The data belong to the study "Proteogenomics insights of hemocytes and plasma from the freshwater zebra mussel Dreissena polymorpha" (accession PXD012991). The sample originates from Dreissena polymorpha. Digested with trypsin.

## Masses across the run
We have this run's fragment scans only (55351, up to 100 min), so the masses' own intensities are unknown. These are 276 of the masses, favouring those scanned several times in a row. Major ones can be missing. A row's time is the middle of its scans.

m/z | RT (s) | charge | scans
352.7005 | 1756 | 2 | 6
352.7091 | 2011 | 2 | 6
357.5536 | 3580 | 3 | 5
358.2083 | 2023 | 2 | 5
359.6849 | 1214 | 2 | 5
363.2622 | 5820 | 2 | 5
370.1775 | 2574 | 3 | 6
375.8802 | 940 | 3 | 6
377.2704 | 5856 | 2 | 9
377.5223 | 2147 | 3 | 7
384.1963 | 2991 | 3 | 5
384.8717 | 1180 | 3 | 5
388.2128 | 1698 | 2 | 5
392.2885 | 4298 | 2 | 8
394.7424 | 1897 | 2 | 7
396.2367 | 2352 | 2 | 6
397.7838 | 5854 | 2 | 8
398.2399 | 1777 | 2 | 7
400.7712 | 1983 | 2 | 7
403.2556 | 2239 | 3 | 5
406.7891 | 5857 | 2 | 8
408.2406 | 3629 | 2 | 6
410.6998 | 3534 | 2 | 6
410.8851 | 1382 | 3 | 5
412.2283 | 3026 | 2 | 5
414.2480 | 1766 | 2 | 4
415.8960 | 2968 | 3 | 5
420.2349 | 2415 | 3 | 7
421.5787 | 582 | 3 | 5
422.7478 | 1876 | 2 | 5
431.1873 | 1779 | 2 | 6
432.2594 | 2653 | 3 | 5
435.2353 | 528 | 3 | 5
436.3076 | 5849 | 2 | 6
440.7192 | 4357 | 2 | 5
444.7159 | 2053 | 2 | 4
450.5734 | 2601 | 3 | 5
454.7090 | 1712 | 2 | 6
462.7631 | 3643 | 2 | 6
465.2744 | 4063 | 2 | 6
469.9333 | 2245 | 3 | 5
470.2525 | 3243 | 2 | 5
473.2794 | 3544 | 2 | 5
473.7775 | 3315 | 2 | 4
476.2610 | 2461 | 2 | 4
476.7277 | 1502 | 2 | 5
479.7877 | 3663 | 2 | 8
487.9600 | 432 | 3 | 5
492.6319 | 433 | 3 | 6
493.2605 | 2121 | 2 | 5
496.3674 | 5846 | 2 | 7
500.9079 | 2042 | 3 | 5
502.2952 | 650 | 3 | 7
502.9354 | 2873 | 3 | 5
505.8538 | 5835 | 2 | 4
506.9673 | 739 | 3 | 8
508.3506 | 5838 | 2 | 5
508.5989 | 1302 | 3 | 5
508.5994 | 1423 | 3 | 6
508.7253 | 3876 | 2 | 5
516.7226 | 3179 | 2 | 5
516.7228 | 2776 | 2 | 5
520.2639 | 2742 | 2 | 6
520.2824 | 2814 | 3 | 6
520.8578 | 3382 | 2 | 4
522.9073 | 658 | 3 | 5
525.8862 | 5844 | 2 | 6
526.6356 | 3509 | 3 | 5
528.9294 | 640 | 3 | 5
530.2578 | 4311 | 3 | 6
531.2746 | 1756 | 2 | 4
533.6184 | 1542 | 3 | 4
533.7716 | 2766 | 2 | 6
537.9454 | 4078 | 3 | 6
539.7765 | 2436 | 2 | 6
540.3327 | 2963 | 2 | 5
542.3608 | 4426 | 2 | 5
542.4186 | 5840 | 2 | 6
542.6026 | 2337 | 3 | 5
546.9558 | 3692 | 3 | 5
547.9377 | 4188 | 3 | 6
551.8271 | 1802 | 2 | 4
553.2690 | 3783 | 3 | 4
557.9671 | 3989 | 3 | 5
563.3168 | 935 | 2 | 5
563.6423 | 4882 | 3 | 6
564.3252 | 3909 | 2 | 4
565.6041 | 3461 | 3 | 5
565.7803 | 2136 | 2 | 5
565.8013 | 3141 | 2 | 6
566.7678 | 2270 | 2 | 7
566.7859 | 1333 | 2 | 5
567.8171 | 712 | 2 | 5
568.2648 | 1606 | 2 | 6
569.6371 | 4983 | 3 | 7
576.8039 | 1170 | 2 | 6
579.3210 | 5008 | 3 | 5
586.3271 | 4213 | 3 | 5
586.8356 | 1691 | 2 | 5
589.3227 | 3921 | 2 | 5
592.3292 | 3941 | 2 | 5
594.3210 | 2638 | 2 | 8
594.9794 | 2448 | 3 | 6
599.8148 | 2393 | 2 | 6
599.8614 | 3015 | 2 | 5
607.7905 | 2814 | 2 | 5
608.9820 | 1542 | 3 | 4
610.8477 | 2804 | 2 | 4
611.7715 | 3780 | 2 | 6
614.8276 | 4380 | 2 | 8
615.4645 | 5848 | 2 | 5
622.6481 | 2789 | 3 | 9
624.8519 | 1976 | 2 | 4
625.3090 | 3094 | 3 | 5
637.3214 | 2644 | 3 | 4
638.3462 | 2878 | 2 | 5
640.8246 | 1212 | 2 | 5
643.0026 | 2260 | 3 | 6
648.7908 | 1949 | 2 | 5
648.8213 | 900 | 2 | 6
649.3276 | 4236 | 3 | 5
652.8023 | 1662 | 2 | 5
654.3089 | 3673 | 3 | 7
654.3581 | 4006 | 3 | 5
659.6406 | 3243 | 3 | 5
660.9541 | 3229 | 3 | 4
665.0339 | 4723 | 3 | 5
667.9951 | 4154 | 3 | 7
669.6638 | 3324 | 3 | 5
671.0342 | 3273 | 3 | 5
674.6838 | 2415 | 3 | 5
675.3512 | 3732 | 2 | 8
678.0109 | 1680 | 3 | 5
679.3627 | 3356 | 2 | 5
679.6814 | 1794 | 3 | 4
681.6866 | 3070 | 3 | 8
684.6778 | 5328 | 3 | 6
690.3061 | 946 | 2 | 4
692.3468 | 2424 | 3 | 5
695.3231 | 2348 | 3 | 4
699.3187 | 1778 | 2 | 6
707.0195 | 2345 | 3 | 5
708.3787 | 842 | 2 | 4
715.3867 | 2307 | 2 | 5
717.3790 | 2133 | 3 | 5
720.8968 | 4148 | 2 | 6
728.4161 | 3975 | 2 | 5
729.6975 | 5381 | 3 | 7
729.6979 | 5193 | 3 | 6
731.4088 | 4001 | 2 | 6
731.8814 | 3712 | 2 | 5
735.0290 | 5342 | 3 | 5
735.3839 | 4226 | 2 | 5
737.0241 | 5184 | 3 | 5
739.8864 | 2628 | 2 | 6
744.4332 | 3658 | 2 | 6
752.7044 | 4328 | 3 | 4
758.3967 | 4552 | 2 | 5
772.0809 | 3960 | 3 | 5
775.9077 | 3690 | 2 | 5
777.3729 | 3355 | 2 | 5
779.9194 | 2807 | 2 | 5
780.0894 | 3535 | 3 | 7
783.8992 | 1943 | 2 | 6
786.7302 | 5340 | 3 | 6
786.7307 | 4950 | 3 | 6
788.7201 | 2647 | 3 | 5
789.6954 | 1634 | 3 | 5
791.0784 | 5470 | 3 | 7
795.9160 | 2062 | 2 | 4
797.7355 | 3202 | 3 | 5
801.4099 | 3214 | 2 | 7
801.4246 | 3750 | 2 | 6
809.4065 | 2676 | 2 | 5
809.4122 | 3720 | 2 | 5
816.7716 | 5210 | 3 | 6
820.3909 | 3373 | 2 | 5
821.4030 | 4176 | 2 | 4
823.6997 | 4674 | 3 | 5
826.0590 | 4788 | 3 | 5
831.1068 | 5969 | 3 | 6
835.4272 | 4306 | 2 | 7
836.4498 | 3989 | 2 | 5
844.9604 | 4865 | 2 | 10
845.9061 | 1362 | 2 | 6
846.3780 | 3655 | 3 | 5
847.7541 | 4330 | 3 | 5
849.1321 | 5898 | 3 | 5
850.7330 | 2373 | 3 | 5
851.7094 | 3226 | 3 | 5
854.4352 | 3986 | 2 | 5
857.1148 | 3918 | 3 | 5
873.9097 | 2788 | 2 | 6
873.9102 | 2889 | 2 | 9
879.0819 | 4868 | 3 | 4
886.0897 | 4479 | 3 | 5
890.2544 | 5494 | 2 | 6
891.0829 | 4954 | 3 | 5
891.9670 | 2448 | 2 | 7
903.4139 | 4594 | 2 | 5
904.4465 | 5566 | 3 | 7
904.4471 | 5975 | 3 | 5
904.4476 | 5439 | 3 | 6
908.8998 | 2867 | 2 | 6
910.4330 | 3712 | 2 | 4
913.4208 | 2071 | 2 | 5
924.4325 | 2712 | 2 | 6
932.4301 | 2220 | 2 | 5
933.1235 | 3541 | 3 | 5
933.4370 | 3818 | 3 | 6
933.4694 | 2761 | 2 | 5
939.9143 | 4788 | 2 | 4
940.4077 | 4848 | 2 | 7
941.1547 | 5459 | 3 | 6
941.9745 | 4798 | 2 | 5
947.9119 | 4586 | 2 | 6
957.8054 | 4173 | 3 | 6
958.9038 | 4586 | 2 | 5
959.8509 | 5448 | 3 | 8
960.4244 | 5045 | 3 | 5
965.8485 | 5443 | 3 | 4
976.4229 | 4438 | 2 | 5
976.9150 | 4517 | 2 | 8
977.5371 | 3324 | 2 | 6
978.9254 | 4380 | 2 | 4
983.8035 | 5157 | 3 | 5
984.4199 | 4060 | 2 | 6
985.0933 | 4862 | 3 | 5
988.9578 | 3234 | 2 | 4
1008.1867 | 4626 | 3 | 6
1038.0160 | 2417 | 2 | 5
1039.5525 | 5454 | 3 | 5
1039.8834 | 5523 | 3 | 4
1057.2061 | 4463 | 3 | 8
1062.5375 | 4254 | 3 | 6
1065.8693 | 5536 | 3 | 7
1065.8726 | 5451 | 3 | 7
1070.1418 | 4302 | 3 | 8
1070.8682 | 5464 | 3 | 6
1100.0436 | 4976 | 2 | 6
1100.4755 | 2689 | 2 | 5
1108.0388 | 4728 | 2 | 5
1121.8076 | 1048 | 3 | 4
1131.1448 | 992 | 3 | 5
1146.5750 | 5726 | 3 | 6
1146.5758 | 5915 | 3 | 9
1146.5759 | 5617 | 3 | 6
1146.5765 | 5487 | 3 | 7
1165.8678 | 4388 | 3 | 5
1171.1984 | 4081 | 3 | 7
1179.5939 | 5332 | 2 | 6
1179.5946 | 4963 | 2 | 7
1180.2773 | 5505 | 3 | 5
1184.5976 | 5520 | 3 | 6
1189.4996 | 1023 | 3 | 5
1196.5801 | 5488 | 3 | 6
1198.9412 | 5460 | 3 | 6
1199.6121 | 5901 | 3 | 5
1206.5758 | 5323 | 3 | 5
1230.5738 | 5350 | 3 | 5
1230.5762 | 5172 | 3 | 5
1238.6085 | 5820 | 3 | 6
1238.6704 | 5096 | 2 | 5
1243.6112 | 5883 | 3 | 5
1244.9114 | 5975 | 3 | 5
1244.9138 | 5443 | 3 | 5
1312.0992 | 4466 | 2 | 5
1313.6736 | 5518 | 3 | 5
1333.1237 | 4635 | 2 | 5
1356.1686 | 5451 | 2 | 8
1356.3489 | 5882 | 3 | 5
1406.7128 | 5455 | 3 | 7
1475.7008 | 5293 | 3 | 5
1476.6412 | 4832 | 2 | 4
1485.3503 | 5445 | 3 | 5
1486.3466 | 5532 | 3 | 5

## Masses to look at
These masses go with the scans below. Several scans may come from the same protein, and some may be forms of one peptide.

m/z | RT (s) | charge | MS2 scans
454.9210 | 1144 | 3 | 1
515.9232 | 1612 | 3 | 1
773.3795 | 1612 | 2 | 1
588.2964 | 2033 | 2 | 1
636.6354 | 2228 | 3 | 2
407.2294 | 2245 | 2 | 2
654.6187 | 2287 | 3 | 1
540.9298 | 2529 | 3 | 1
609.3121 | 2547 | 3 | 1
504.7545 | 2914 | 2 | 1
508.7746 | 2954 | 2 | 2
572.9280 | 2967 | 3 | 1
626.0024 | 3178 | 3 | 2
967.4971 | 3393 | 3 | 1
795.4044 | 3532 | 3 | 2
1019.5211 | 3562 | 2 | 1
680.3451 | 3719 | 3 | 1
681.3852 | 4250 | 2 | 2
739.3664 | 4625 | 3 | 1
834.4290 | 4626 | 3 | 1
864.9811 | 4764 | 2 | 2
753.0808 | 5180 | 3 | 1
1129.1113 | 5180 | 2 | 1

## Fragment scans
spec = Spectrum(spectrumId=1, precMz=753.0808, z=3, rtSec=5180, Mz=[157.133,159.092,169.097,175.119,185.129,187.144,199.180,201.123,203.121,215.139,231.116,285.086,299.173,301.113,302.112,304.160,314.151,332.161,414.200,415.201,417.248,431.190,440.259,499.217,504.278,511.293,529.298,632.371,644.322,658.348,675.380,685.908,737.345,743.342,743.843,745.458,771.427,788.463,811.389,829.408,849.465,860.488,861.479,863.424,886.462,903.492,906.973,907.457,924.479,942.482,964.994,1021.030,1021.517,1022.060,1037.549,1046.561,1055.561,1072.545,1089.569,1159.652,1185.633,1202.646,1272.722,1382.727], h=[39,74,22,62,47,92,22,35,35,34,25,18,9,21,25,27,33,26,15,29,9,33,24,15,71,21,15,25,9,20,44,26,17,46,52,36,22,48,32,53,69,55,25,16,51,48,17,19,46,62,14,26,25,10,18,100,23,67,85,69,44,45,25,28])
Explained peaks:
y_1: 175.12
y_2: 304.16
y_3: 417.25
y_4: 504.28
y_5: 675.38
y_6: 788.46
y_7: 903.49
y_8: 1089.57
y_9: 1202.65
b_2: 185.13
b_6: 529.30
b_7: 644.32
b_9: 829.41
b_10: 942.48
b_11: 1055.56
y_5-NH3: 658.35
y_6-NH3: 771.43
y_7-NH3: 886.46
y_8-NH3: 1072.55
y_9-NH3: 1185.63
b_6-H2O: 511.29
b_9-H2O: 811.39
b_10-H2O: 924.48
b_11-H2O: 1037.55
a_2: 157.13
internal-SL: 201.12
internal-GQL: 299.17
internal-DGQ: 301.11
internal-WD: 302.11
internal-DGQL: 414.20
internal-IWD: 415.20
immonium W: 159.09
First choice: IATSGVDGQLIIWDIK(carb)SLER
Chance of being right: 0.90
Source protein: Actin-related protein 2/3 complex subunit (DPMN_024500, A0A9D4RBN6)

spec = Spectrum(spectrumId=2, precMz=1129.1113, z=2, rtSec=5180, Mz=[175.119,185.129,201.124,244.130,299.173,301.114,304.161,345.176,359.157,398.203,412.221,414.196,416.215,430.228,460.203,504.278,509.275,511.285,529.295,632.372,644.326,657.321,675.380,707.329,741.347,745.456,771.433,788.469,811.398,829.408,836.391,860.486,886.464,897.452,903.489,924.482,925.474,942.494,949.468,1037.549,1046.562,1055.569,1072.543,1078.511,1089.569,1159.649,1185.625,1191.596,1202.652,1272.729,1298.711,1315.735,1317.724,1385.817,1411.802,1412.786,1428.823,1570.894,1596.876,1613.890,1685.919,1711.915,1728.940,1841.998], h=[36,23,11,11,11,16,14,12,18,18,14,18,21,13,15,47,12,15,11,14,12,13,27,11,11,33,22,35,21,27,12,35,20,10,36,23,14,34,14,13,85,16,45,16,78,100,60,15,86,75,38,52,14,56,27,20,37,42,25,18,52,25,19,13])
The same neutral mass as scan 1, in a different charge state and at about the same time. Recurring here: scan 1's y_1, y_2, y_4, y_5, y_6, y_7, y_8 and y_9.
Explained peaks:
y_1: 175.12
y_2: 304.16
y_4: 504.28
y_5: 675.38
y_6: 788.47
y_7: 903.49
y_8: 1089.57
y_9: 1202.65
y_10: 1315.74
y_11: 1428.82
y_13: 1613.89
y_14: 1728.94
b_2: 185.13
b_5: 430.23
b_6: 529.30
b_7: 644.33
b_9: 829.41
b_10: 942.49
b_11: 1055.57
y_6-NH3: 771.43
y_7-NH3: 886.46
y_8-NH3: 1072.54
y_9-NH3: 1185.63
y_10-NH3: 1298.71
y_11-NH3: 1411.80
y_13-NH3: 1596.88
y_14-NH3: 1711.92
b_5-H2O: 412.22
b_6-H2O: 511.29
b_9-H2O: 811.40
b_10-H2O: 924.48
b_10-NH3: 925.47
b_11-H2O: 1037.55
internal-SL: 201.12
internal-SGV: 244.13
internal-GQL: 299.17
internal-DGQ: 301.11
internal-TSGV: 345.18
internal-SGVD: 359.16
internal-DGQL: 414.20
First choice: IATSGVDGQLIIWDIK(carb)SLER
Chance of being right: 0.85
Source protein: Actin-related protein 2/3 complex subunit (DPMN_024500, A0A9D4RBN6)

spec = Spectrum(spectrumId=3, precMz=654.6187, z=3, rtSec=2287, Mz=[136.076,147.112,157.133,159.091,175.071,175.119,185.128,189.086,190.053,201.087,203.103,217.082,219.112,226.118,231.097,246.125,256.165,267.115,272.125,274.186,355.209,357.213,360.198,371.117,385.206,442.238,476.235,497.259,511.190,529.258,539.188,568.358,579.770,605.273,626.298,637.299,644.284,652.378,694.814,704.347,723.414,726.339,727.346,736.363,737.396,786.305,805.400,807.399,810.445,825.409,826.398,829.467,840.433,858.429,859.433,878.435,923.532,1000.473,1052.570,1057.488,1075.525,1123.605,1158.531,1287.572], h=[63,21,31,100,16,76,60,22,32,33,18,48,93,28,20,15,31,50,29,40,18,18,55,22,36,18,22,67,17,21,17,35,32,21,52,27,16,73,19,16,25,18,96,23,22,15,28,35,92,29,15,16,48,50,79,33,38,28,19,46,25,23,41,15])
Explained peaks:
y_1: 175.12
y_3: 360.20
y_4: 497.26
y_5: 626.30
y_6: 727.35
y_7: 840.43
y_8: 1000.47
y_9: 1057.49
y_10: 1158.53
y_10++: 579.77
y_11: 1287.57
y_11++: 644.28
y_12++: 694.81
b_4-NH3: 371.12
b_7-H2O: 786.31
immonium W: 159.09
First choice: QGDSWTETGC(cam)LTEHGQR
Chance of being right: 0.99
Source protein: Actin-related protein 2/3 complex subunit (DPMN_024500, A0A9D4RBN6)

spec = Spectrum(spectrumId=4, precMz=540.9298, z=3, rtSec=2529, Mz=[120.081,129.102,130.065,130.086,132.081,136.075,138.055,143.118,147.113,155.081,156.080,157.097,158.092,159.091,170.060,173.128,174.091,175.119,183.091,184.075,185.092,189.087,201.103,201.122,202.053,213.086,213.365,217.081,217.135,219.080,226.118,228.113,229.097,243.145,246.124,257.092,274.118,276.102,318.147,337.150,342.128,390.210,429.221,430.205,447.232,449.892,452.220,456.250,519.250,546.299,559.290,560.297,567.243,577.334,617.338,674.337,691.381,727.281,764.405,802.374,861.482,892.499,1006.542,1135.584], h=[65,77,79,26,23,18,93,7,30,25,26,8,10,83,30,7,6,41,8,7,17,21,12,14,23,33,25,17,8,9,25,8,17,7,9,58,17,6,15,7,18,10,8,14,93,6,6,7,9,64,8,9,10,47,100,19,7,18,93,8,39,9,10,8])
Explained peaks:
y_1: 175.12
y_4: 390.21
y_5: 447.23
y_6: 546.30
y_7: 617.34
y_8: 764.41
y_9: 892.50
y_10: 1006.54
y_11: 1135.58
y_13++: 674.34
y_13+++: 449.89
b_2: 274.12
y_1-NH3: 158.09
y_5-H2O: 429.22
y_5-NH3: 430.21
y_11-H2O++: 559.29
a_2: 246.12
internal-VG-CO: 129.10
internal-VG: 157.10
internal-SP: 185.09
internal-PD: 213.09
internal-NK: 243.15
internal-PDE: 342.13
immonium F: 120.08
immonium W: 159.09
First choice: WSPDENKFAVGSGAR
Chance of being right: 0.99
Source protein: Actin-related protein 2/3 complex subunit (DPMN_024500, A0A9D4RBN6)

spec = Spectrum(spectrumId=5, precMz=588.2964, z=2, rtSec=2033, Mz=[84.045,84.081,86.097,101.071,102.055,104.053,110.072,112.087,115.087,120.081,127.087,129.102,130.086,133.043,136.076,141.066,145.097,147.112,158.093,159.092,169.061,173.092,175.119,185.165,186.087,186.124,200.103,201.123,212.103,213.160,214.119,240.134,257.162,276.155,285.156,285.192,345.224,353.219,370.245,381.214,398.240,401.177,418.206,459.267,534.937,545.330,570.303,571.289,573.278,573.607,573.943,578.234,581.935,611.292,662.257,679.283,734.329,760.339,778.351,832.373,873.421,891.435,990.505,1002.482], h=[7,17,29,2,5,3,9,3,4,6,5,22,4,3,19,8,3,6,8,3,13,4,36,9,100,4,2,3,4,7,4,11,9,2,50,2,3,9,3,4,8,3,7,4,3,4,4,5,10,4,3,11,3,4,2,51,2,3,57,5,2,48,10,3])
Explained peaks:
y_1: 175.12
y_4: 418.21
y_5: 578.23
y_6: 679.28
y_7: 778.35
y_8: 891.44
y_9: 990.51
b_2: 186.09
b_3: 285.16
b_4: 398.24
y_4-NH3: 401.18
y_6-NH3: 662.26
y_7-H2O: 760.34
y_8-H2O: 873.42
b_2-NH3: 169.06
b_4-NH3: 381.21
a_2: 158.09
a_3: 257.16
a_4: 370.25
internal-VL-CO: 185.17
internal-NV-CO: 186.12
internal-VT: 201.12
internal-VL: 213.16
internal-NV: 214.12
immonium L/I: 86.10
immonium R-NH3: 112.09
immonium C(cam): 133.04
First choice: ANVLVTC(cam)GADR
Chance of being right: 0.99
Source protein: Actin-related protein 2/3 complex subunit (DPMN_024500, A0A9D4RBN6)

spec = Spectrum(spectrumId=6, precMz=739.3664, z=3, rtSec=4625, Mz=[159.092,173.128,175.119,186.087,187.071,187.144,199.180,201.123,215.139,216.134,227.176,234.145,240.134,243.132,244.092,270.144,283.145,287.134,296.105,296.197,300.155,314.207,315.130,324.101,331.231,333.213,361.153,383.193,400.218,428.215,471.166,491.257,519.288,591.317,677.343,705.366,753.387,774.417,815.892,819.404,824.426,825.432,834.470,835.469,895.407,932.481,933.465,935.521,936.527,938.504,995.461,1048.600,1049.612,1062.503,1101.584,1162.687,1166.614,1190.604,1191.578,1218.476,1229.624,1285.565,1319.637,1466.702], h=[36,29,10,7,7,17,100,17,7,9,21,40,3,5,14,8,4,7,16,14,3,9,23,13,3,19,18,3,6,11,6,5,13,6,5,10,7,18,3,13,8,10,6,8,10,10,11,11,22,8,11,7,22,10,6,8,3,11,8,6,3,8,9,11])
Explained peaks:
y_2: 234.15
y_3: 333.21
y_4: 519.29
y_5: 705.37
y_6: 819.40
y_7: 933.47
y_8: 1062.50
y_9: 1190.60
y_10: 1319.64
y_11: 1466.70
y_13++: 895.41
y_15++: 995.46
b_2: 227.18
b_3: 314.21
y_2-H2O: 216.13
b_3-H2O: 296.20
a_2: 199.18
internal-IS-CO: 173.13
internal-IS: 201.12
internal-EN: 244.09
internal-C(cam)Y-CO: 296.11
internal-C(cam)Y: 324.10
internal-SIC(cam): 361.15
internal-C(cam)YF: 471.17
immonium W: 159.09
First choice: LISIC(cam)YFEKENNWWVSK
Chance of being right: 0.99
Source protein: Actin-related protein 2/3 complex subunit (DPMN_024500, A0A9D4RBN6)

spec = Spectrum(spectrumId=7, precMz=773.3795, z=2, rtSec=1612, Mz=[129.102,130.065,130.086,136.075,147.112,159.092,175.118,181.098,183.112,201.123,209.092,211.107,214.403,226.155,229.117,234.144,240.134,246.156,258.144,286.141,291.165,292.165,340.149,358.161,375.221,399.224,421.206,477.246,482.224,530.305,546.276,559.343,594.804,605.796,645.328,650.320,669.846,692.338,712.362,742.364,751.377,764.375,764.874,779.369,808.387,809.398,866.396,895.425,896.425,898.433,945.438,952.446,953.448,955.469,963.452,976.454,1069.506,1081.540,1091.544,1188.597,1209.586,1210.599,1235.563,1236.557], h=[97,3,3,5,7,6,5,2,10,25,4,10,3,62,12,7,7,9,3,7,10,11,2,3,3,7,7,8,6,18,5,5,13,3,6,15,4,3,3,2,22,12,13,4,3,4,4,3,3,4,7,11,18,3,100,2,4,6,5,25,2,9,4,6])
Explained peaks:
y_1: 147.11
y_2: 234.14
y_3: 291.17
y_4: 477.25
y_6: 692.34
y_7: 779.37
y_8: 866.40
y_9: 963.45
y_9++: 482.22
y_10: 1091.54
y_10++: 546.28
y_11: 1188.60
y_11++: 594.80
b_2: 229.12
b_3: 358.16
b_9: 955.47
b_10: 1069.51
y_1-H2O: 129.10
y_1-NH3: 130.09
y_9-H2O: 945.44
y_12-H2O++: 650.32
b_2-H2O: 211.11
b_3-H2O: 340.15
a_2: 201.12
precursor-H2O++: 764.38
precursor-NH3++: 764.87
internal-PK: 226.16
immonium W: 159.09
First choice: EVEPKPSSTNWGSK
Chance of being right: 0.99
Source protein: Actin-related protein 2/3 complex subunit (DPMN_024500, A0A9D4RBN6)

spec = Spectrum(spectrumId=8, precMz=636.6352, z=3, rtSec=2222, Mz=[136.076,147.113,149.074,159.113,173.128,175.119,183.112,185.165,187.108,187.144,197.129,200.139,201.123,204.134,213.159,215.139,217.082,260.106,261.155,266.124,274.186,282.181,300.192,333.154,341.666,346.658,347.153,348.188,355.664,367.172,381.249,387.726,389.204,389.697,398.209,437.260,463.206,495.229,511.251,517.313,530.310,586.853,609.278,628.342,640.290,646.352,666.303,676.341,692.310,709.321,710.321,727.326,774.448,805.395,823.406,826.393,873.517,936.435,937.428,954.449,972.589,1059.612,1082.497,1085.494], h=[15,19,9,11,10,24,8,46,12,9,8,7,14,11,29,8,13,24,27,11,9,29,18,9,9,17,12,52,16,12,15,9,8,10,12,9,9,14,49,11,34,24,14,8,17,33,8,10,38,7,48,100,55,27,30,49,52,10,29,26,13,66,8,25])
Explained peaks:
y_1: 147.11
y_2: 204.13
y_3: 261.16
y_4: 348.19
y_5: 511.25
y_6: 640.29
y_7: 727.33
y_8: 826.39
y_10: 1085.49
b_3: 367.17
b_4: 495.23
b_5: 609.28
b_6: 710.32
b_6++: 355.66
b_7: 823.41
b_8: 954.45
b_9: 1082.50
y_2-NH3: 187.11
y_7-H2O: 709.32
b_6-H2O: 692.31
b_6-H2O++: 346.66
b_6-NH3++: 347.15
b_7-H2O: 805.40
b_8-H2O: 936.44
b_8-NH3: 937.43
internal-TI-CO: 187.14
internal-TI-H2O: 197.13
internal-TI: 215.14
internal-SE: 217.08
internal-MQ: 260.11
internal-QH: 266.12
immonium Y: 136.08
First choice: TQHQNTIMQVSEYSGGK
Chance of being right: 0.99
Source protein: Actin-related protein 2/3 complex subunit (DPMN_024500, A0A9D4RBN6)

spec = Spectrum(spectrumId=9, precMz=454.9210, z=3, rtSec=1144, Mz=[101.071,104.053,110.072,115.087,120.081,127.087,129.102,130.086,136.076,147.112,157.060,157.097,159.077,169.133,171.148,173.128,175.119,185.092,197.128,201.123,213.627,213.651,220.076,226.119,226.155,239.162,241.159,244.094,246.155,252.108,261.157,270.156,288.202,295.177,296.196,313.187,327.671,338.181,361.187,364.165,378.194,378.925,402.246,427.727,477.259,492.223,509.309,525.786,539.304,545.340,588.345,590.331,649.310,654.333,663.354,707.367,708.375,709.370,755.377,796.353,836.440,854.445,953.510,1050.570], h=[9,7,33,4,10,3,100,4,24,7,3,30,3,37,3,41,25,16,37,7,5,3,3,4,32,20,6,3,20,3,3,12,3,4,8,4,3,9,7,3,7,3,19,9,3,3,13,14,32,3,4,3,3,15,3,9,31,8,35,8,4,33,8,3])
Explained peaks:
y_1: 175.12
y_2: 288.20
y_3: 402.25
y_4: 539.30
y_4++: 270.16
y_5: 654.33
y_5++: 327.67
y_6: 755.38
y_6++: 378.19
y_7: 854.45
y_7++: 427.73
y_8: 953.51
y_8++: 477.26
y_9: 1050.57
y_9++: 525.79
b_2: 185.09
b_3: 313.19
b_3++: 157.10
b_5: 509.31
y_7-H2O: 836.44
b_3-H2O: 295.18
b_5-H2O++: 246.16
internal-PV-CO: 169.13
internal-VT-CO: 173.13
internal-PV: 197.13
internal-VT: 201.12
internal-PK: 226.16
internal-HN: 252.11
internal-PVV: 296.20
immonium H: 110.07
First choice: SPKPVVTDHNLR
Chance of being right: 0.99
Source protein: All-trans-retinol 13,14-reductase (DPMN_007008, A0A9D4MVQ0)

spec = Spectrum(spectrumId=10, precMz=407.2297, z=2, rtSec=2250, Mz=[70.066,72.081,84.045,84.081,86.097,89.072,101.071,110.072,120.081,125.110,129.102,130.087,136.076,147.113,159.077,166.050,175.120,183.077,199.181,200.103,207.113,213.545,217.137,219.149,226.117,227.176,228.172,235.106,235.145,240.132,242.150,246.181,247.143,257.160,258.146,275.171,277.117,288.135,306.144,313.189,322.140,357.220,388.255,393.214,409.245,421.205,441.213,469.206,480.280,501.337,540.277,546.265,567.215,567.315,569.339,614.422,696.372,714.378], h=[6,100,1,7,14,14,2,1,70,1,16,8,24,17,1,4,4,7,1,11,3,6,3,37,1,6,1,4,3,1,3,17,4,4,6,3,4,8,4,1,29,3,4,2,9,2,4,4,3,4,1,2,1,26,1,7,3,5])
Explained peaks:
y_1: 147.11
y_2: 246.18
y_3: 409.25
y_4: 480.28
y_5: 567.32
y_6: 714.38
b_2: 247.14
y_1-H2O: 129.10
y_1-NH3: 130.09
y_2-H2O: 228.17
y_6-H2O: 696.37
a_2: 219.15
internal-SA: 159.08
internal-FS-CO: 207.11
internal-FS: 235.11
internal-FSA-H2O: 288.14
internal-FSA: 306.14
internal-SAY: 322.14
internal-SAYV: 421.21
internal-FSAY: 469.21
immonium V: 72.08
immonium K-NH3: 84.08
immonium F: 120.08
immonium Y: 136.08
First choice: VFSAYVK
Chance of being right: 0.99
Source protein: Actin-related protein 2/3 complex subunit (DPMN_024500, A0A9D4RBN6)

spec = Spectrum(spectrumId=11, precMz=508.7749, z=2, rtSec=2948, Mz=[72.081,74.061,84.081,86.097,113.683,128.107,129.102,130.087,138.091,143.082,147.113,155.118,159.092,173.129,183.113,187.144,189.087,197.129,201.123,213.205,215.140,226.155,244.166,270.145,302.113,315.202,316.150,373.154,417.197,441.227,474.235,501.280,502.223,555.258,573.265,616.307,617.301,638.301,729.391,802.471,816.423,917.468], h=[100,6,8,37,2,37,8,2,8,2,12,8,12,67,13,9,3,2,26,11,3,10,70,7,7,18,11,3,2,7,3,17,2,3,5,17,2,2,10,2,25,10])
Explained peaks:
y_1: 147.11
y_2: 244.17
y_3: 315.20
y_4: 501.28
y_5: 616.31
y_6: 729.39
y_7: 816.42
y_8: 917.47
b_2: 201.12
y_1-H2O: 129.10
y_1-NH3: 130.09
y_2-H2O: 226.16
b_2-H2O: 183.11
b_3-H2O: 270.15
a_2: 173.13
internal-TS: 189.09
internal-DW: 302.11
internal-SID: 316.15
internal-TSID: 417.20
immonium V: 72.08
immonium T: 74.06
immonium K-NH3: 84.08
immonium L/I: 86.10
immonium W: 159.09
First choice: VTSIDWAPK
Chance of being right: 0.99
Source protein: Actin-related protein 2/3 complex subunit (DPMN_024500, A0A9D4RBN6)

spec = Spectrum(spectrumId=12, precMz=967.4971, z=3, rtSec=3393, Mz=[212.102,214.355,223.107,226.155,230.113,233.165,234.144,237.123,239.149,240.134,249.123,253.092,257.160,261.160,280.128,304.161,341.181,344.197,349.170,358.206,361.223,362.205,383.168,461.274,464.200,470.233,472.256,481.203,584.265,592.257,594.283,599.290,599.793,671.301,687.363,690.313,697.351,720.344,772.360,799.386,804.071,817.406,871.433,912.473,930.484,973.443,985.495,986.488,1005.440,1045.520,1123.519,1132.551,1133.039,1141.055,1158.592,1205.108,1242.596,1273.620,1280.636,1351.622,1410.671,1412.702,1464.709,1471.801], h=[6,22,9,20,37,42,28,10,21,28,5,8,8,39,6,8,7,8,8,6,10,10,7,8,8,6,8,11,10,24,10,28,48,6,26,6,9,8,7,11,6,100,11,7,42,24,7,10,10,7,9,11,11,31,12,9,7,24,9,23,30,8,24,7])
Explained peaks:
y_2: 234.14
y_3: 349.17
y_4: 464.20
y_6: 592.26
y_7: 720.34
y_8: 817.41
y_9: 930.48
y_10: 1045.52
y_11: 1158.59
y_12: 1273.62
y_13: 1410.67
y_21++: 1141.06
y_22++: 1205.11
b_2: 261.16
b_3: 362.21
b_6++: 358.21
y_8-H2O: 799.39
y_9-H2O: 912.47
y_21-NH3++: 1132.55
b_3-H2O: 344.20
b_4-H2O: 472.26
a_2: 233.17
internal-PN: 212.10
internal-KP: 226.16
internal-TQ: 230.11
internal-FT: 249.12
internal-HD: 253.09
internal-QK: 257.16
internal-PNGN: 383.17
internal-HDLD: 481.20
internal-PKGADD: 584.27
First choice: IFTQKPNGNIEFVHDLDIPKGADDSK picked at isotope +2
Chance of being right: 0.98
Source protein: Actin-related protein 2/3 complex subunit (DPMN_024500, A0A9D4RBN6)

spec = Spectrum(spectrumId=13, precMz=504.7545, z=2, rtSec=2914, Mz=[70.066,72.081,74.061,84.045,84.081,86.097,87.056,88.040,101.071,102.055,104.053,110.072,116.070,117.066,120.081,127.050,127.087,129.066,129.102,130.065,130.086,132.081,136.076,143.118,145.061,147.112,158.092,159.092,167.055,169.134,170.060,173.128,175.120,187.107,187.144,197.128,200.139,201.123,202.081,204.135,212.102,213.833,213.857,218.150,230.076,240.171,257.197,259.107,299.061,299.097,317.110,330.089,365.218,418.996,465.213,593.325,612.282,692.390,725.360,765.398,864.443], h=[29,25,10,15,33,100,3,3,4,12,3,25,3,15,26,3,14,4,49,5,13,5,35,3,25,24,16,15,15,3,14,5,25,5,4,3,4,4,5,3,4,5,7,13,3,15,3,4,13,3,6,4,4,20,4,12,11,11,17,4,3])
Explained peaks:
y_1: 147.11
y_2: 218.15
y_3: 365.22
y_5: 593.33
y_6: 692.39
y_8: 864.44
b_2: 145.06
b_3: 202.08
b_4: 317.11
y_1-H2O: 129.10
y_1-NH3: 130.09
y_2-H2O: 200.14
y_2-NH3: 201.12
b_2-H2O: 127.05
b_4-H2O: 299.10
a_2: 117.07
internal-GGD: 230.08
immonium V: 72.08
immonium K-NH3: 84.08
immonium L/I: 86.10
immonium D: 88.04
immonium F: 120.08
First choice: SGGDVDLFAK
Chance of being right: 0.99
Source protein: All-trans-retinol 13,14-reductase (DPMN_007008, A0A9D4MVQ0)

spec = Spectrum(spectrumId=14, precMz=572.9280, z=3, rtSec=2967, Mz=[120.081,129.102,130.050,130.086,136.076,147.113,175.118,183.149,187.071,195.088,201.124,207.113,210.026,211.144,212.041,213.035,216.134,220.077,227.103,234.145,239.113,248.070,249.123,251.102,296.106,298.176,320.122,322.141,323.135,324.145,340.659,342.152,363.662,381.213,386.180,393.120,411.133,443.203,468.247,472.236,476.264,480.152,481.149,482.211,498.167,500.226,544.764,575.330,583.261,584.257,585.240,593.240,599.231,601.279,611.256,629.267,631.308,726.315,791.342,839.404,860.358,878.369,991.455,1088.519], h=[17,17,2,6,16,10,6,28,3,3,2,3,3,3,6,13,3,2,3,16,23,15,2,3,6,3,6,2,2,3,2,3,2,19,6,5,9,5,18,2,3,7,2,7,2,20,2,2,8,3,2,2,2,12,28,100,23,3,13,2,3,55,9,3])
Explained peaks:
y_1: 147.11
y_2: 234.15
y_3: 381.21
y_4: 468.25
y_5: 631.31
y_6: 791.34
y_7: 878.37
y_8: 991.46
y_9: 1088.52
y_9++: 544.76
b_2: 239.11
b_3: 386.18
b_4: 443.20
b_5: 500.23
b_6: 629.27
b_7: 726.32
b_7++: 363.66
b_8: 839.40
y_1-H2O: 129.10
y_1-NH3: 130.09
y_2-H2O: 216.13
y_7-H2O: 860.36
b_5-H2O: 482.21
b_6-H2O: 611.26
internal-PI-CO: 183.15
internal-GE: 187.07
internal-IS: 201.12
internal-PI: 211.14
internal-SC(cam)-CO: 220.08
internal-EP: 227.10
internal-SC(cam): 248.07
internal-TF: 249.12
internal-YS: 251.10
internal-PIS: 298.18
internal-SFS: 322.14
internal-SC(cam)Y-H2O: 393.12
internal-SC(cam)Y: 411.13
internal-SC(cam)YS: 498.17
immonium F: 120.08
immonium Y: 136.08
First choice: HTFGGEPISC(cam)YSFSK
Chance of being right: 0.99
Source protein: Actin-related protein 2/3 complex subunit (DPMN_024500, A0A9D4RBN6)

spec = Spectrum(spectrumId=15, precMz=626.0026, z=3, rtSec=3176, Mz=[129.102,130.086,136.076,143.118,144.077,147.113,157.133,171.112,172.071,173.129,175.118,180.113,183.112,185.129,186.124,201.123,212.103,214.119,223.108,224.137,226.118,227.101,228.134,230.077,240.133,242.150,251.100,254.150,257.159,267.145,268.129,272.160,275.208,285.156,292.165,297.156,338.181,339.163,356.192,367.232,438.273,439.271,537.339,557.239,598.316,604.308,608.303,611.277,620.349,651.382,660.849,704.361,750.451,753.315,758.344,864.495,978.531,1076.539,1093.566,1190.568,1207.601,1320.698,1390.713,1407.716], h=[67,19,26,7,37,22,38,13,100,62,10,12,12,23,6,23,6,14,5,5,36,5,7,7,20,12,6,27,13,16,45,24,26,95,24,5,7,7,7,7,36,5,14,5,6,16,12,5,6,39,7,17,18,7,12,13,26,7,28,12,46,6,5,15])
Explained peaks:
y_1: 147.11
y_2: 275.21
y_3: 438.27
y_4: 537.34
y_5: 651.38
y_6: 750.45
y_7: 864.50
y_8: 978.53
y_9: 1093.57
y_10: 1207.60
y_10++: 604.31
y_11: 1320.70
y_11++: 660.85
y_12: 1407.72
y_12++: 704.36
b_2: 172.07
b_3: 285.16
b_4: 356.19
y_1-H2O: 129.10
y_1-NH3: 130.09
y_9-NH3: 1076.54
y_10-NH3: 1190.57
b_3-H2O: 267.15
b_3-NH3: 268.13
b_4-H2O: 338.18
b_4-NH3: 339.16
a_2: 144.08
a_3: 257.16
internal-GL-CO: 143.12
internal-LA-CO: 157.13
internal-GL: 171.11
internal-LS-CO: 173.13
internal-LS-H2O: 183.11
internal-LA: 185.13
internal-NV-CO: 186.12
internal-LS: 201.12
internal-NV: 214.12
internal-LN: 228.13
internal-ND: 230.08
internal-GLA: 242.15
internal-ALS-H2O: 254.15
internal-ALS: 272.16
internal-YK: 292.17
immonium Y: 136.08
First choice: NGLALSLNDNNVNVYKK
Chance of being right: 0.99
Source protein: Actin-related protein 2/3 complex subunit (DPMN_024500, A0A9D4RBN6)

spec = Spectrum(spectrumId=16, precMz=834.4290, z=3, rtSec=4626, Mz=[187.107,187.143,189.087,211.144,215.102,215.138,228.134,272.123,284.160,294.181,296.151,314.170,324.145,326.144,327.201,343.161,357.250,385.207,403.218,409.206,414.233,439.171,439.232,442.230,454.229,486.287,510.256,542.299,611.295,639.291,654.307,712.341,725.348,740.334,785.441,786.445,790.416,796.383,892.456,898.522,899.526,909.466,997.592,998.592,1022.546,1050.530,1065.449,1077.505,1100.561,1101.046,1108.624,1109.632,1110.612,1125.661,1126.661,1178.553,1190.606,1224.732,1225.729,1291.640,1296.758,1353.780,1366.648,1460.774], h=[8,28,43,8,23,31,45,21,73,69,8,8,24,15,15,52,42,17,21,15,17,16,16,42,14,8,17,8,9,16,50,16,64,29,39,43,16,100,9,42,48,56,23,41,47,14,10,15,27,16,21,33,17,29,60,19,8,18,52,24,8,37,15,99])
Explained peaks:
y_2: 294.18
y_3: 409.21
y_4: 510.26
y_6: 654.31
y_7: 725.35
y_8: 796.38
y_9: 909.47
y_10: 1022.55
y_14: 1460.77
y_16++: 892.46
y_20++: 1100.56
b_2: 189.09
b_4: 403.22
b_12: 1366.65
y_15-H2O++: 790.42
b_3-H2O: 284.16
b_4-H2O: 385.21
internal-PNN: 326.14
internal-DWH: 439.17
internal-PNNI: 439.23
First choice: STITSLDWHPNNILIAAGSTDFK
Chance of being right: 0.99
Source protein: Actin-related protein 2/3 complex subunit (DPMN_024500, A0A9D4RBN6)
Likely also present: VDVGAVQVLGLEEPIK (2+, m/z 833.47): b_2 215.10, b_3 314.17, y_3 357.25, b_5 442.23, y_7 785.44, y_8 898.52, y_9 997.59

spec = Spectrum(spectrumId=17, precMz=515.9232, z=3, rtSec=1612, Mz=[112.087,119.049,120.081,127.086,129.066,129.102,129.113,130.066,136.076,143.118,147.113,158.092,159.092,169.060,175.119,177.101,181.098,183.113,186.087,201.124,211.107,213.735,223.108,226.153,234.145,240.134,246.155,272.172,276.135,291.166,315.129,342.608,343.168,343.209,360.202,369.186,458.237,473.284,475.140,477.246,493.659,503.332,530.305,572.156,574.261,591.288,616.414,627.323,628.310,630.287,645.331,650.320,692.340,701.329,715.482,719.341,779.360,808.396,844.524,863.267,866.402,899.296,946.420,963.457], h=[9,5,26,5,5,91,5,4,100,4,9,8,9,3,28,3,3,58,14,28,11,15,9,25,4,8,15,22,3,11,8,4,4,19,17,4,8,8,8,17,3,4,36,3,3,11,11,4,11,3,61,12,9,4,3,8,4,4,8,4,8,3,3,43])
Same neutral mass as scan 7, at another charge and at about the same time. Shared peaks include scan 7's y_1, y_2, y_3, y_4, y_6, y_7, y_8 and y_9.
Explained peaks:
y_1: 147.11
y_2: 234.15
y_3: 291.17
y_4: 477.25
y_5: 591.29
y_6: 692.34
y_7: 779.36
y_8: 866.40
y_9: 963.46
b_11++: 628.31
y_1-H2O: 129.10
y_5-NH3: 574.26
y_9-NH3: 946.42
y_12-H2O++: 650.32
b_2-H2O: 211.11
a_2: 201.12
immonium W: 159.09
First choice: EVEPKPSSTNWGSK
Chance of being right: 0.99
Source protein: Actin-related protein 2/3 complex subunit (DPMN_024500, A0A9D4RBN6)

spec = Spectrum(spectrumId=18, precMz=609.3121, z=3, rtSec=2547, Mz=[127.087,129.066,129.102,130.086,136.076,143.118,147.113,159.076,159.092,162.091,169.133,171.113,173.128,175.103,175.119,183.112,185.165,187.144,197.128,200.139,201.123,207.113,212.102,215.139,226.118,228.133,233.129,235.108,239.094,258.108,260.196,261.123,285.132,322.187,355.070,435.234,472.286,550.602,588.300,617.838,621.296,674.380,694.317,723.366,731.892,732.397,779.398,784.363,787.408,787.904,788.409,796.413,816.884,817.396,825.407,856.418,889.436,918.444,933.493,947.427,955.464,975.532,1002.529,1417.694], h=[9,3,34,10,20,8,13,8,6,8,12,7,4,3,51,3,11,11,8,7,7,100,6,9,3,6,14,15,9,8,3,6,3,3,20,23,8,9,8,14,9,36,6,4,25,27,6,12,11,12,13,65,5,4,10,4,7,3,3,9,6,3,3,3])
Explained peaks:
y_1: 175.12
y_9++: 617.84
y_10++: 674.38
y_11++: 731.89
y_12++: 796.41
b_2: 235.11
y_3-NH3++: 200.14
y_7-NH3: 975.53
y_12-H2O++: 787.41
y_12-NH3++: 787.90
b_13-H2O++: 817.40
a_2: 207.11
internal-IN: 228.13
internal-EQ: 258.11
immonium Y: 136.08
y_11++ isotope: 732.40
y_12-NH3++ isotope: 788.41
First choice: SFEDINQYREQIKR
Chance of being right: 0.90
Source protein: small monomeric GTPase (DPMN_009850, A0A9D4N0Y5)

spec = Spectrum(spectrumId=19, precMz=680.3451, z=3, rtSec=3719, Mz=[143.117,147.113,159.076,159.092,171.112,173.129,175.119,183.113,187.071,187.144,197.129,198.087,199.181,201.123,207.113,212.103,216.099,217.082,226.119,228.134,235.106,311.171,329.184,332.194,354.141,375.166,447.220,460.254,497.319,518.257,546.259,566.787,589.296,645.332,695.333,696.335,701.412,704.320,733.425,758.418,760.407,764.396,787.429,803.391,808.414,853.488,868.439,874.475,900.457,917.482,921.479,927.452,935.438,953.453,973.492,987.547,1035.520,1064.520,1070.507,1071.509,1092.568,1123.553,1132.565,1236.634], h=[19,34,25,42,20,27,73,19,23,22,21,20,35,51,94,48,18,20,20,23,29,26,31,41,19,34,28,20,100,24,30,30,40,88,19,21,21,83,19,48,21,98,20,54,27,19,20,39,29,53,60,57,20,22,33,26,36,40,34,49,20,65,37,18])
Explained peaks:
y_1: 147.11
y_3: 332.19
y_4: 447.22
y_5: 518.26
y_6: 589.30
y_7: 704.32
y_8: 803.39
y_10: 973.49
b_9: 953.45
b_11: 1123.55
b_12: 1236.63
b_9-H2O: 935.44
immonium W: 159.09
First choice: LAWVGHDSSIGIVDAAN(deam)GQK
Chance of being right: 0.99
Source protein: Actin-related protein 2/3 complex subunit (DPMN_024500, A0A9D4RBN6)

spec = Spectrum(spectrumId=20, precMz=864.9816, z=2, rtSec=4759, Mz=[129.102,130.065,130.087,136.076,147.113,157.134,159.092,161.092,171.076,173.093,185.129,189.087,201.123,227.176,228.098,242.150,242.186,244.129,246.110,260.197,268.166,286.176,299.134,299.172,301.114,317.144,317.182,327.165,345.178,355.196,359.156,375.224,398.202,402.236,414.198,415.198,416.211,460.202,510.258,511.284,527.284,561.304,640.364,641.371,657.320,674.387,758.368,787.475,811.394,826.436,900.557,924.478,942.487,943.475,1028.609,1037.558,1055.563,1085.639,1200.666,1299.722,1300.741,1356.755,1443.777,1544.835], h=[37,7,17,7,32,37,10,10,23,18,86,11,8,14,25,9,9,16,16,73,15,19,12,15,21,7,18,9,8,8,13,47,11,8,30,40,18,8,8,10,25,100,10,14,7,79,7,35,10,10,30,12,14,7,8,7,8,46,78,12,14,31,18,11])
Against scan 2, the neutral mass is about 528.26 Da lighter. The peaks in common include scan 2's b_2 and b_10. Moved by the same mass: that scan's y_7 to 375.22 (y_3 here), y_8 to 561.30 (y_4 here), y_9 to 674.39 (y_5 here), y_10 to 787.48 (y_6 here), y_11 to 900.56 (y_7 here).
Explained peaks:
y_1: 147.11
y_2: 260.20
y_3: 375.22
y_4: 561.30
y_5: 674.39
y_6: 787.48
y_7: 900.56
y_8: 1028.61
y_9: 1085.64
y_10: 1200.67
y_11: 1299.72
y_12: 1356.76
y_13: 1443.78
y_14: 1544.84
b_2: 185.13
b_3: 286.18
b_10: 942.49
y_1-H2O: 129.10
y_1-NH3: 130.09
y_2-H2O: 242.19
y_11-H2O++: 641.37
b_3-H2O: 268.17
b_4-H2O: 355.20
b_6-H2O: 511.28
b_9-H2O: 811.39
b_10-H2O: 924.48
b_11-H2O: 1037.56
a_2: 157.13
internal-TS-CO: 161.09
internal-TS-H2O: 171.08
internal-AT: 173.09
internal-TS: 189.09
internal-LI: 227.18
internal-TSG-H2O: 228.10
internal-QL: 242.15
internal-SGV: 244.13
internal-TSG: 246.11
internal-GQL: 299.17
internal-DGQ: 301.11
internal-ATSG: 317.14
internal-TSGV: 345.18
internal-SGVD: 359.16
internal-DGQL: 414.20
internal-IWD: 415.20
immonium W: 159.09
First choice: IATSGVDGQLIIWDIK
Chance of being right: 0.99
Source protein: Actin-related protein 2/3 complex subunit (DPMN_024500, A0A9D4RBN6)

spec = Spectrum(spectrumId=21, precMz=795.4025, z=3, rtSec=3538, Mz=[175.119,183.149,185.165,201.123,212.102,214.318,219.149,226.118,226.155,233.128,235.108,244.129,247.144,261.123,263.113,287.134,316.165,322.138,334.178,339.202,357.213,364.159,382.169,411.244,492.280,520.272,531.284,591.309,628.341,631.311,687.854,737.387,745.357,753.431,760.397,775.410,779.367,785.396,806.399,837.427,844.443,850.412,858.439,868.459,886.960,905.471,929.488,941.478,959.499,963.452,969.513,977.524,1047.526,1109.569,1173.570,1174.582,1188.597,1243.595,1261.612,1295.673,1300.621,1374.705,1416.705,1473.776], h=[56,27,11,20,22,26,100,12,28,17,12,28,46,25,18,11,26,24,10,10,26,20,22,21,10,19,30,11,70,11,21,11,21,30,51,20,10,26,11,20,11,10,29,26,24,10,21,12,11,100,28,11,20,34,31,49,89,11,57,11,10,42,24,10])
Explained peaks: nothing assigned
First choice: no reliable match

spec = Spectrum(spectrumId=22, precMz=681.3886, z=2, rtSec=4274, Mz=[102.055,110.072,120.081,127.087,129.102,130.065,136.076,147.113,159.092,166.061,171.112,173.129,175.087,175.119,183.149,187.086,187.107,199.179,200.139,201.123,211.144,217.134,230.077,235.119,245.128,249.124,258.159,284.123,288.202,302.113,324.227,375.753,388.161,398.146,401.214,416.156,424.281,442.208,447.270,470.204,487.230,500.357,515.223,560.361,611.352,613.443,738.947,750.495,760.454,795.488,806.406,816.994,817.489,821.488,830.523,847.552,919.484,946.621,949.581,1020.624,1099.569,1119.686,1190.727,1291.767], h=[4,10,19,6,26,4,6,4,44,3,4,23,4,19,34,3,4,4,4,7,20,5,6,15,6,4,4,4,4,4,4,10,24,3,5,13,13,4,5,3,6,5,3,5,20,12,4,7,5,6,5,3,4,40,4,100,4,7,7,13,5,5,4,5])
Explained peaks:
y_1: 175.12
y_2: 288.20
y_4: 500.36
y_5: 613.44
y_6: 750.50
y_6++: 375.75
y_7: 847.55
y_7++: 424.28
y_8: 946.62
b_3: 230.08
b_4: 416.16
b_5: 515.22
y_7-NH3: 830.52
b_4-H2O: 398.15
a_4: 388.16
a_5: 487.23
internal-VPHL: 447.27
immonium H: 110.07
immonium W: 159.09
First choice: GGDWVPHLVILR
Chance of being right: 0.99
Source protein: Actin-related protein 2/3 complex subunit (DPMN_024500, A0A9D4RBN6)

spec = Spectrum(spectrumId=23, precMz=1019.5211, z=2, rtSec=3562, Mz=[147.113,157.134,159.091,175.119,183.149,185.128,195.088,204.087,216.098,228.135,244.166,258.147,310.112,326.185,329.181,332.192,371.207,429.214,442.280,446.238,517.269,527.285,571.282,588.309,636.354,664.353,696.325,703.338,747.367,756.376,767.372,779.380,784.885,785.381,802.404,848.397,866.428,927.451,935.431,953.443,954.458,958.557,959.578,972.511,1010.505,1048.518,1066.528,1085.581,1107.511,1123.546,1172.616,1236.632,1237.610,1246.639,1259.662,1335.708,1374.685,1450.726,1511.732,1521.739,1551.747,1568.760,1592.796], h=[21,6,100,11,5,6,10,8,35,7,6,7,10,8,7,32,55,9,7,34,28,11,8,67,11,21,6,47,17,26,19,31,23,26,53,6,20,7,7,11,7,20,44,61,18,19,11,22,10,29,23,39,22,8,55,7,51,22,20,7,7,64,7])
Relative to scan 19, the neutral mass is about 0.99 Da lighter. The peaks in common include scan 19's b_9, b_11, b_12, y_1 and y_3. Moved by the same mass: that scan's y_4 to 446.24, y_5 to 517.27, y_6 to 588.31, y_7 to 703.34, y_8 to 802.40.
Explained peaks:
y_1: 147.11
y_3: 332.19
y_4: 446.24
y_5: 517.27
y_6: 588.31
y_7: 703.34
y_8: 802.40
y_10: 972.51
y_11: 1085.58
y_12: 1172.62
y_13: 1259.66
y_14: 1374.69
y_15: 1511.73
y_15++: 756.38
y_16: 1568.76
y_16++: 784.89
y_18++: 927.45
b_2: 185.13
b_3: 371.21
b_6: 664.35
b_7: 779.38
b_8: 866.43
b_9: 953.44
b_10: 1066.53
b_11: 1123.55
b_12: 1236.63
b_13: 1335.71
b_14: 1450.73
b_16: 1592.80
y_2-NH3: 258.15
y_4-NH3: 429.21
y_6-NH3: 571.28
y_8-NH3: 785.38
y_15-H2O++: 747.37
y_16-NH3: 1551.75
y_19-NH3++: 954.46
b_8-H2O: 848.40
b_9-H2O: 935.43
b_10-H2O: 1048.52
a_2: 157.13
precursor-H2O++: 1010.51
internal-GH: 195.09
internal-GHD: 310.11
immonium W: 159.09
First choice: LAWVGHDSSIGIVDAANGQK
Chance of being right: 0.99
Source protein: Actin-related protein 2/3 complex subunit (DPMN_024500, A0A9D4RBN6)

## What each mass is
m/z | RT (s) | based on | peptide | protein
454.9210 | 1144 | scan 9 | SPKPVVTDHNLR | All-trans-retinol 13,14-reductase (A0A9D4MVQ0)
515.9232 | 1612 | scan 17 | EVEPKPSSTNWGSK | Actin-related protein 2/3 complex subunit (A0A9D4RBN6)
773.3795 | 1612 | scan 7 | EVEPKPSSTNWGSK | Actin-related protein 2/3 complex subunit (A0A9D4RBN6)
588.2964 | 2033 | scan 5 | ANVLVTC(cam)GADR | Actin-related protein 2/3 complex subunit (A0A9D4RBN6)
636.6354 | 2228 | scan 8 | TQHQNTIMQVSEYSGGK | Actin-related protein 2/3 complex subunit (A0A9D4RBN6)
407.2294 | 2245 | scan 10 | VFSAYVK | Actin-related protein 2/3 complex subunit (A0A9D4RBN6)
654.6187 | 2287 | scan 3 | QGDSWTETGC(cam)LTEHGQR | Actin-related protein 2/3 complex subunit (A0A9D4RBN6)
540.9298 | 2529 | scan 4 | WSPDENKFAVGSGAR | Actin-related protein 2/3 complex subunit (A0A9D4RBN6)
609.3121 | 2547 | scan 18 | SFEDINQYREQIKR | small monomeric GTPase (A0A9D4N0Y5)
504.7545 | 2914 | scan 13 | SGGDVDLFAK | All-trans-retinol 13,14-reductase (A0A9D4MVQ0)
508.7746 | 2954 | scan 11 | VTSIDWAPK | Actin-related protein 2/3 complex subunit (A0A9D4RBN6)
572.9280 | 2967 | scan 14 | HTFGGEPISC(cam)YSFSK | Actin-related protein 2/3 complex subunit (A0A9D4RBN6)
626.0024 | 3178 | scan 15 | NGLALSLNDNNVNVYKK | Actin-related protein 2/3 complex subunit (A0A9D4RBN6)
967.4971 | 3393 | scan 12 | IFTQKPNGNIEFVHDLDIPKGADDSK picked at isotope +2 | Actin-related protein 2/3 complex subunit (A0A9D4RBN6)
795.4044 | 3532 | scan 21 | unknown | -
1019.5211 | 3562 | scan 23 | LAWVGHDSSIGIVDAANGQK | Actin-related protein 2/3 complex subunit (A0A9D4RBN6)
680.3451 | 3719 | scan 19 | LAWVGHDSSIGIVDAAN(deam)GQK | Actin-related protein 2/3 complex subunit (A0A9D4RBN6)
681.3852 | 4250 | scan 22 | GGDWVPHLVILR | Actin-related protein 2/3 complex subunit (A0A9D4RBN6)
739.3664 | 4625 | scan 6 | LISIC(cam)YFEKENNWWVSK | Actin-related protein 2/3 complex subunit (A0A9D4RBN6)
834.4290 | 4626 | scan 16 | STITSLDWHPNNILIAAGSTDFK | Actin-related protein 2/3 complex subunit (A0A9D4RBN6)
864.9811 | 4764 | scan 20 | IATSGVDGQLIIWDIK | Actin-related protein 2/3 complex subunit (A0A9D4RBN6)
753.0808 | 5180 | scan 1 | IATSGVDGQLIIWDIK(carb)SLER | Actin-related protein 2/3 complex subunit (A0A9D4RBN6)
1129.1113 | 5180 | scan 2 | IATSGVDGQLIIWDIK(carb)SLER | Actin-related protein 2/3 complex subunit (A0A9D4RBN6)

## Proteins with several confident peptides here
- Scans 1, 2, 3, 4, 5, 6, 7, 8, 10, 11, 12, 14, 15, 16, 17, 19, 20, 22 and 23: 16 peptides of Actin-related protein 2/3 complex subunit (DPMN_024500, A0A9D4RBN6). These scans cover residues 5-19, 22-75, 84-95, 105-136, 144-166, 169-189, 219-238, 271-296, 322-338 and 344-363 of its 371 residues.
- Scans 9 and 13: 2 peptides of All-trans-retinol 13,14-reductase (DPMN_007008, A0A9D4MVQ0). These scans cover residues 19-30 and 320-329 of its 697 residues.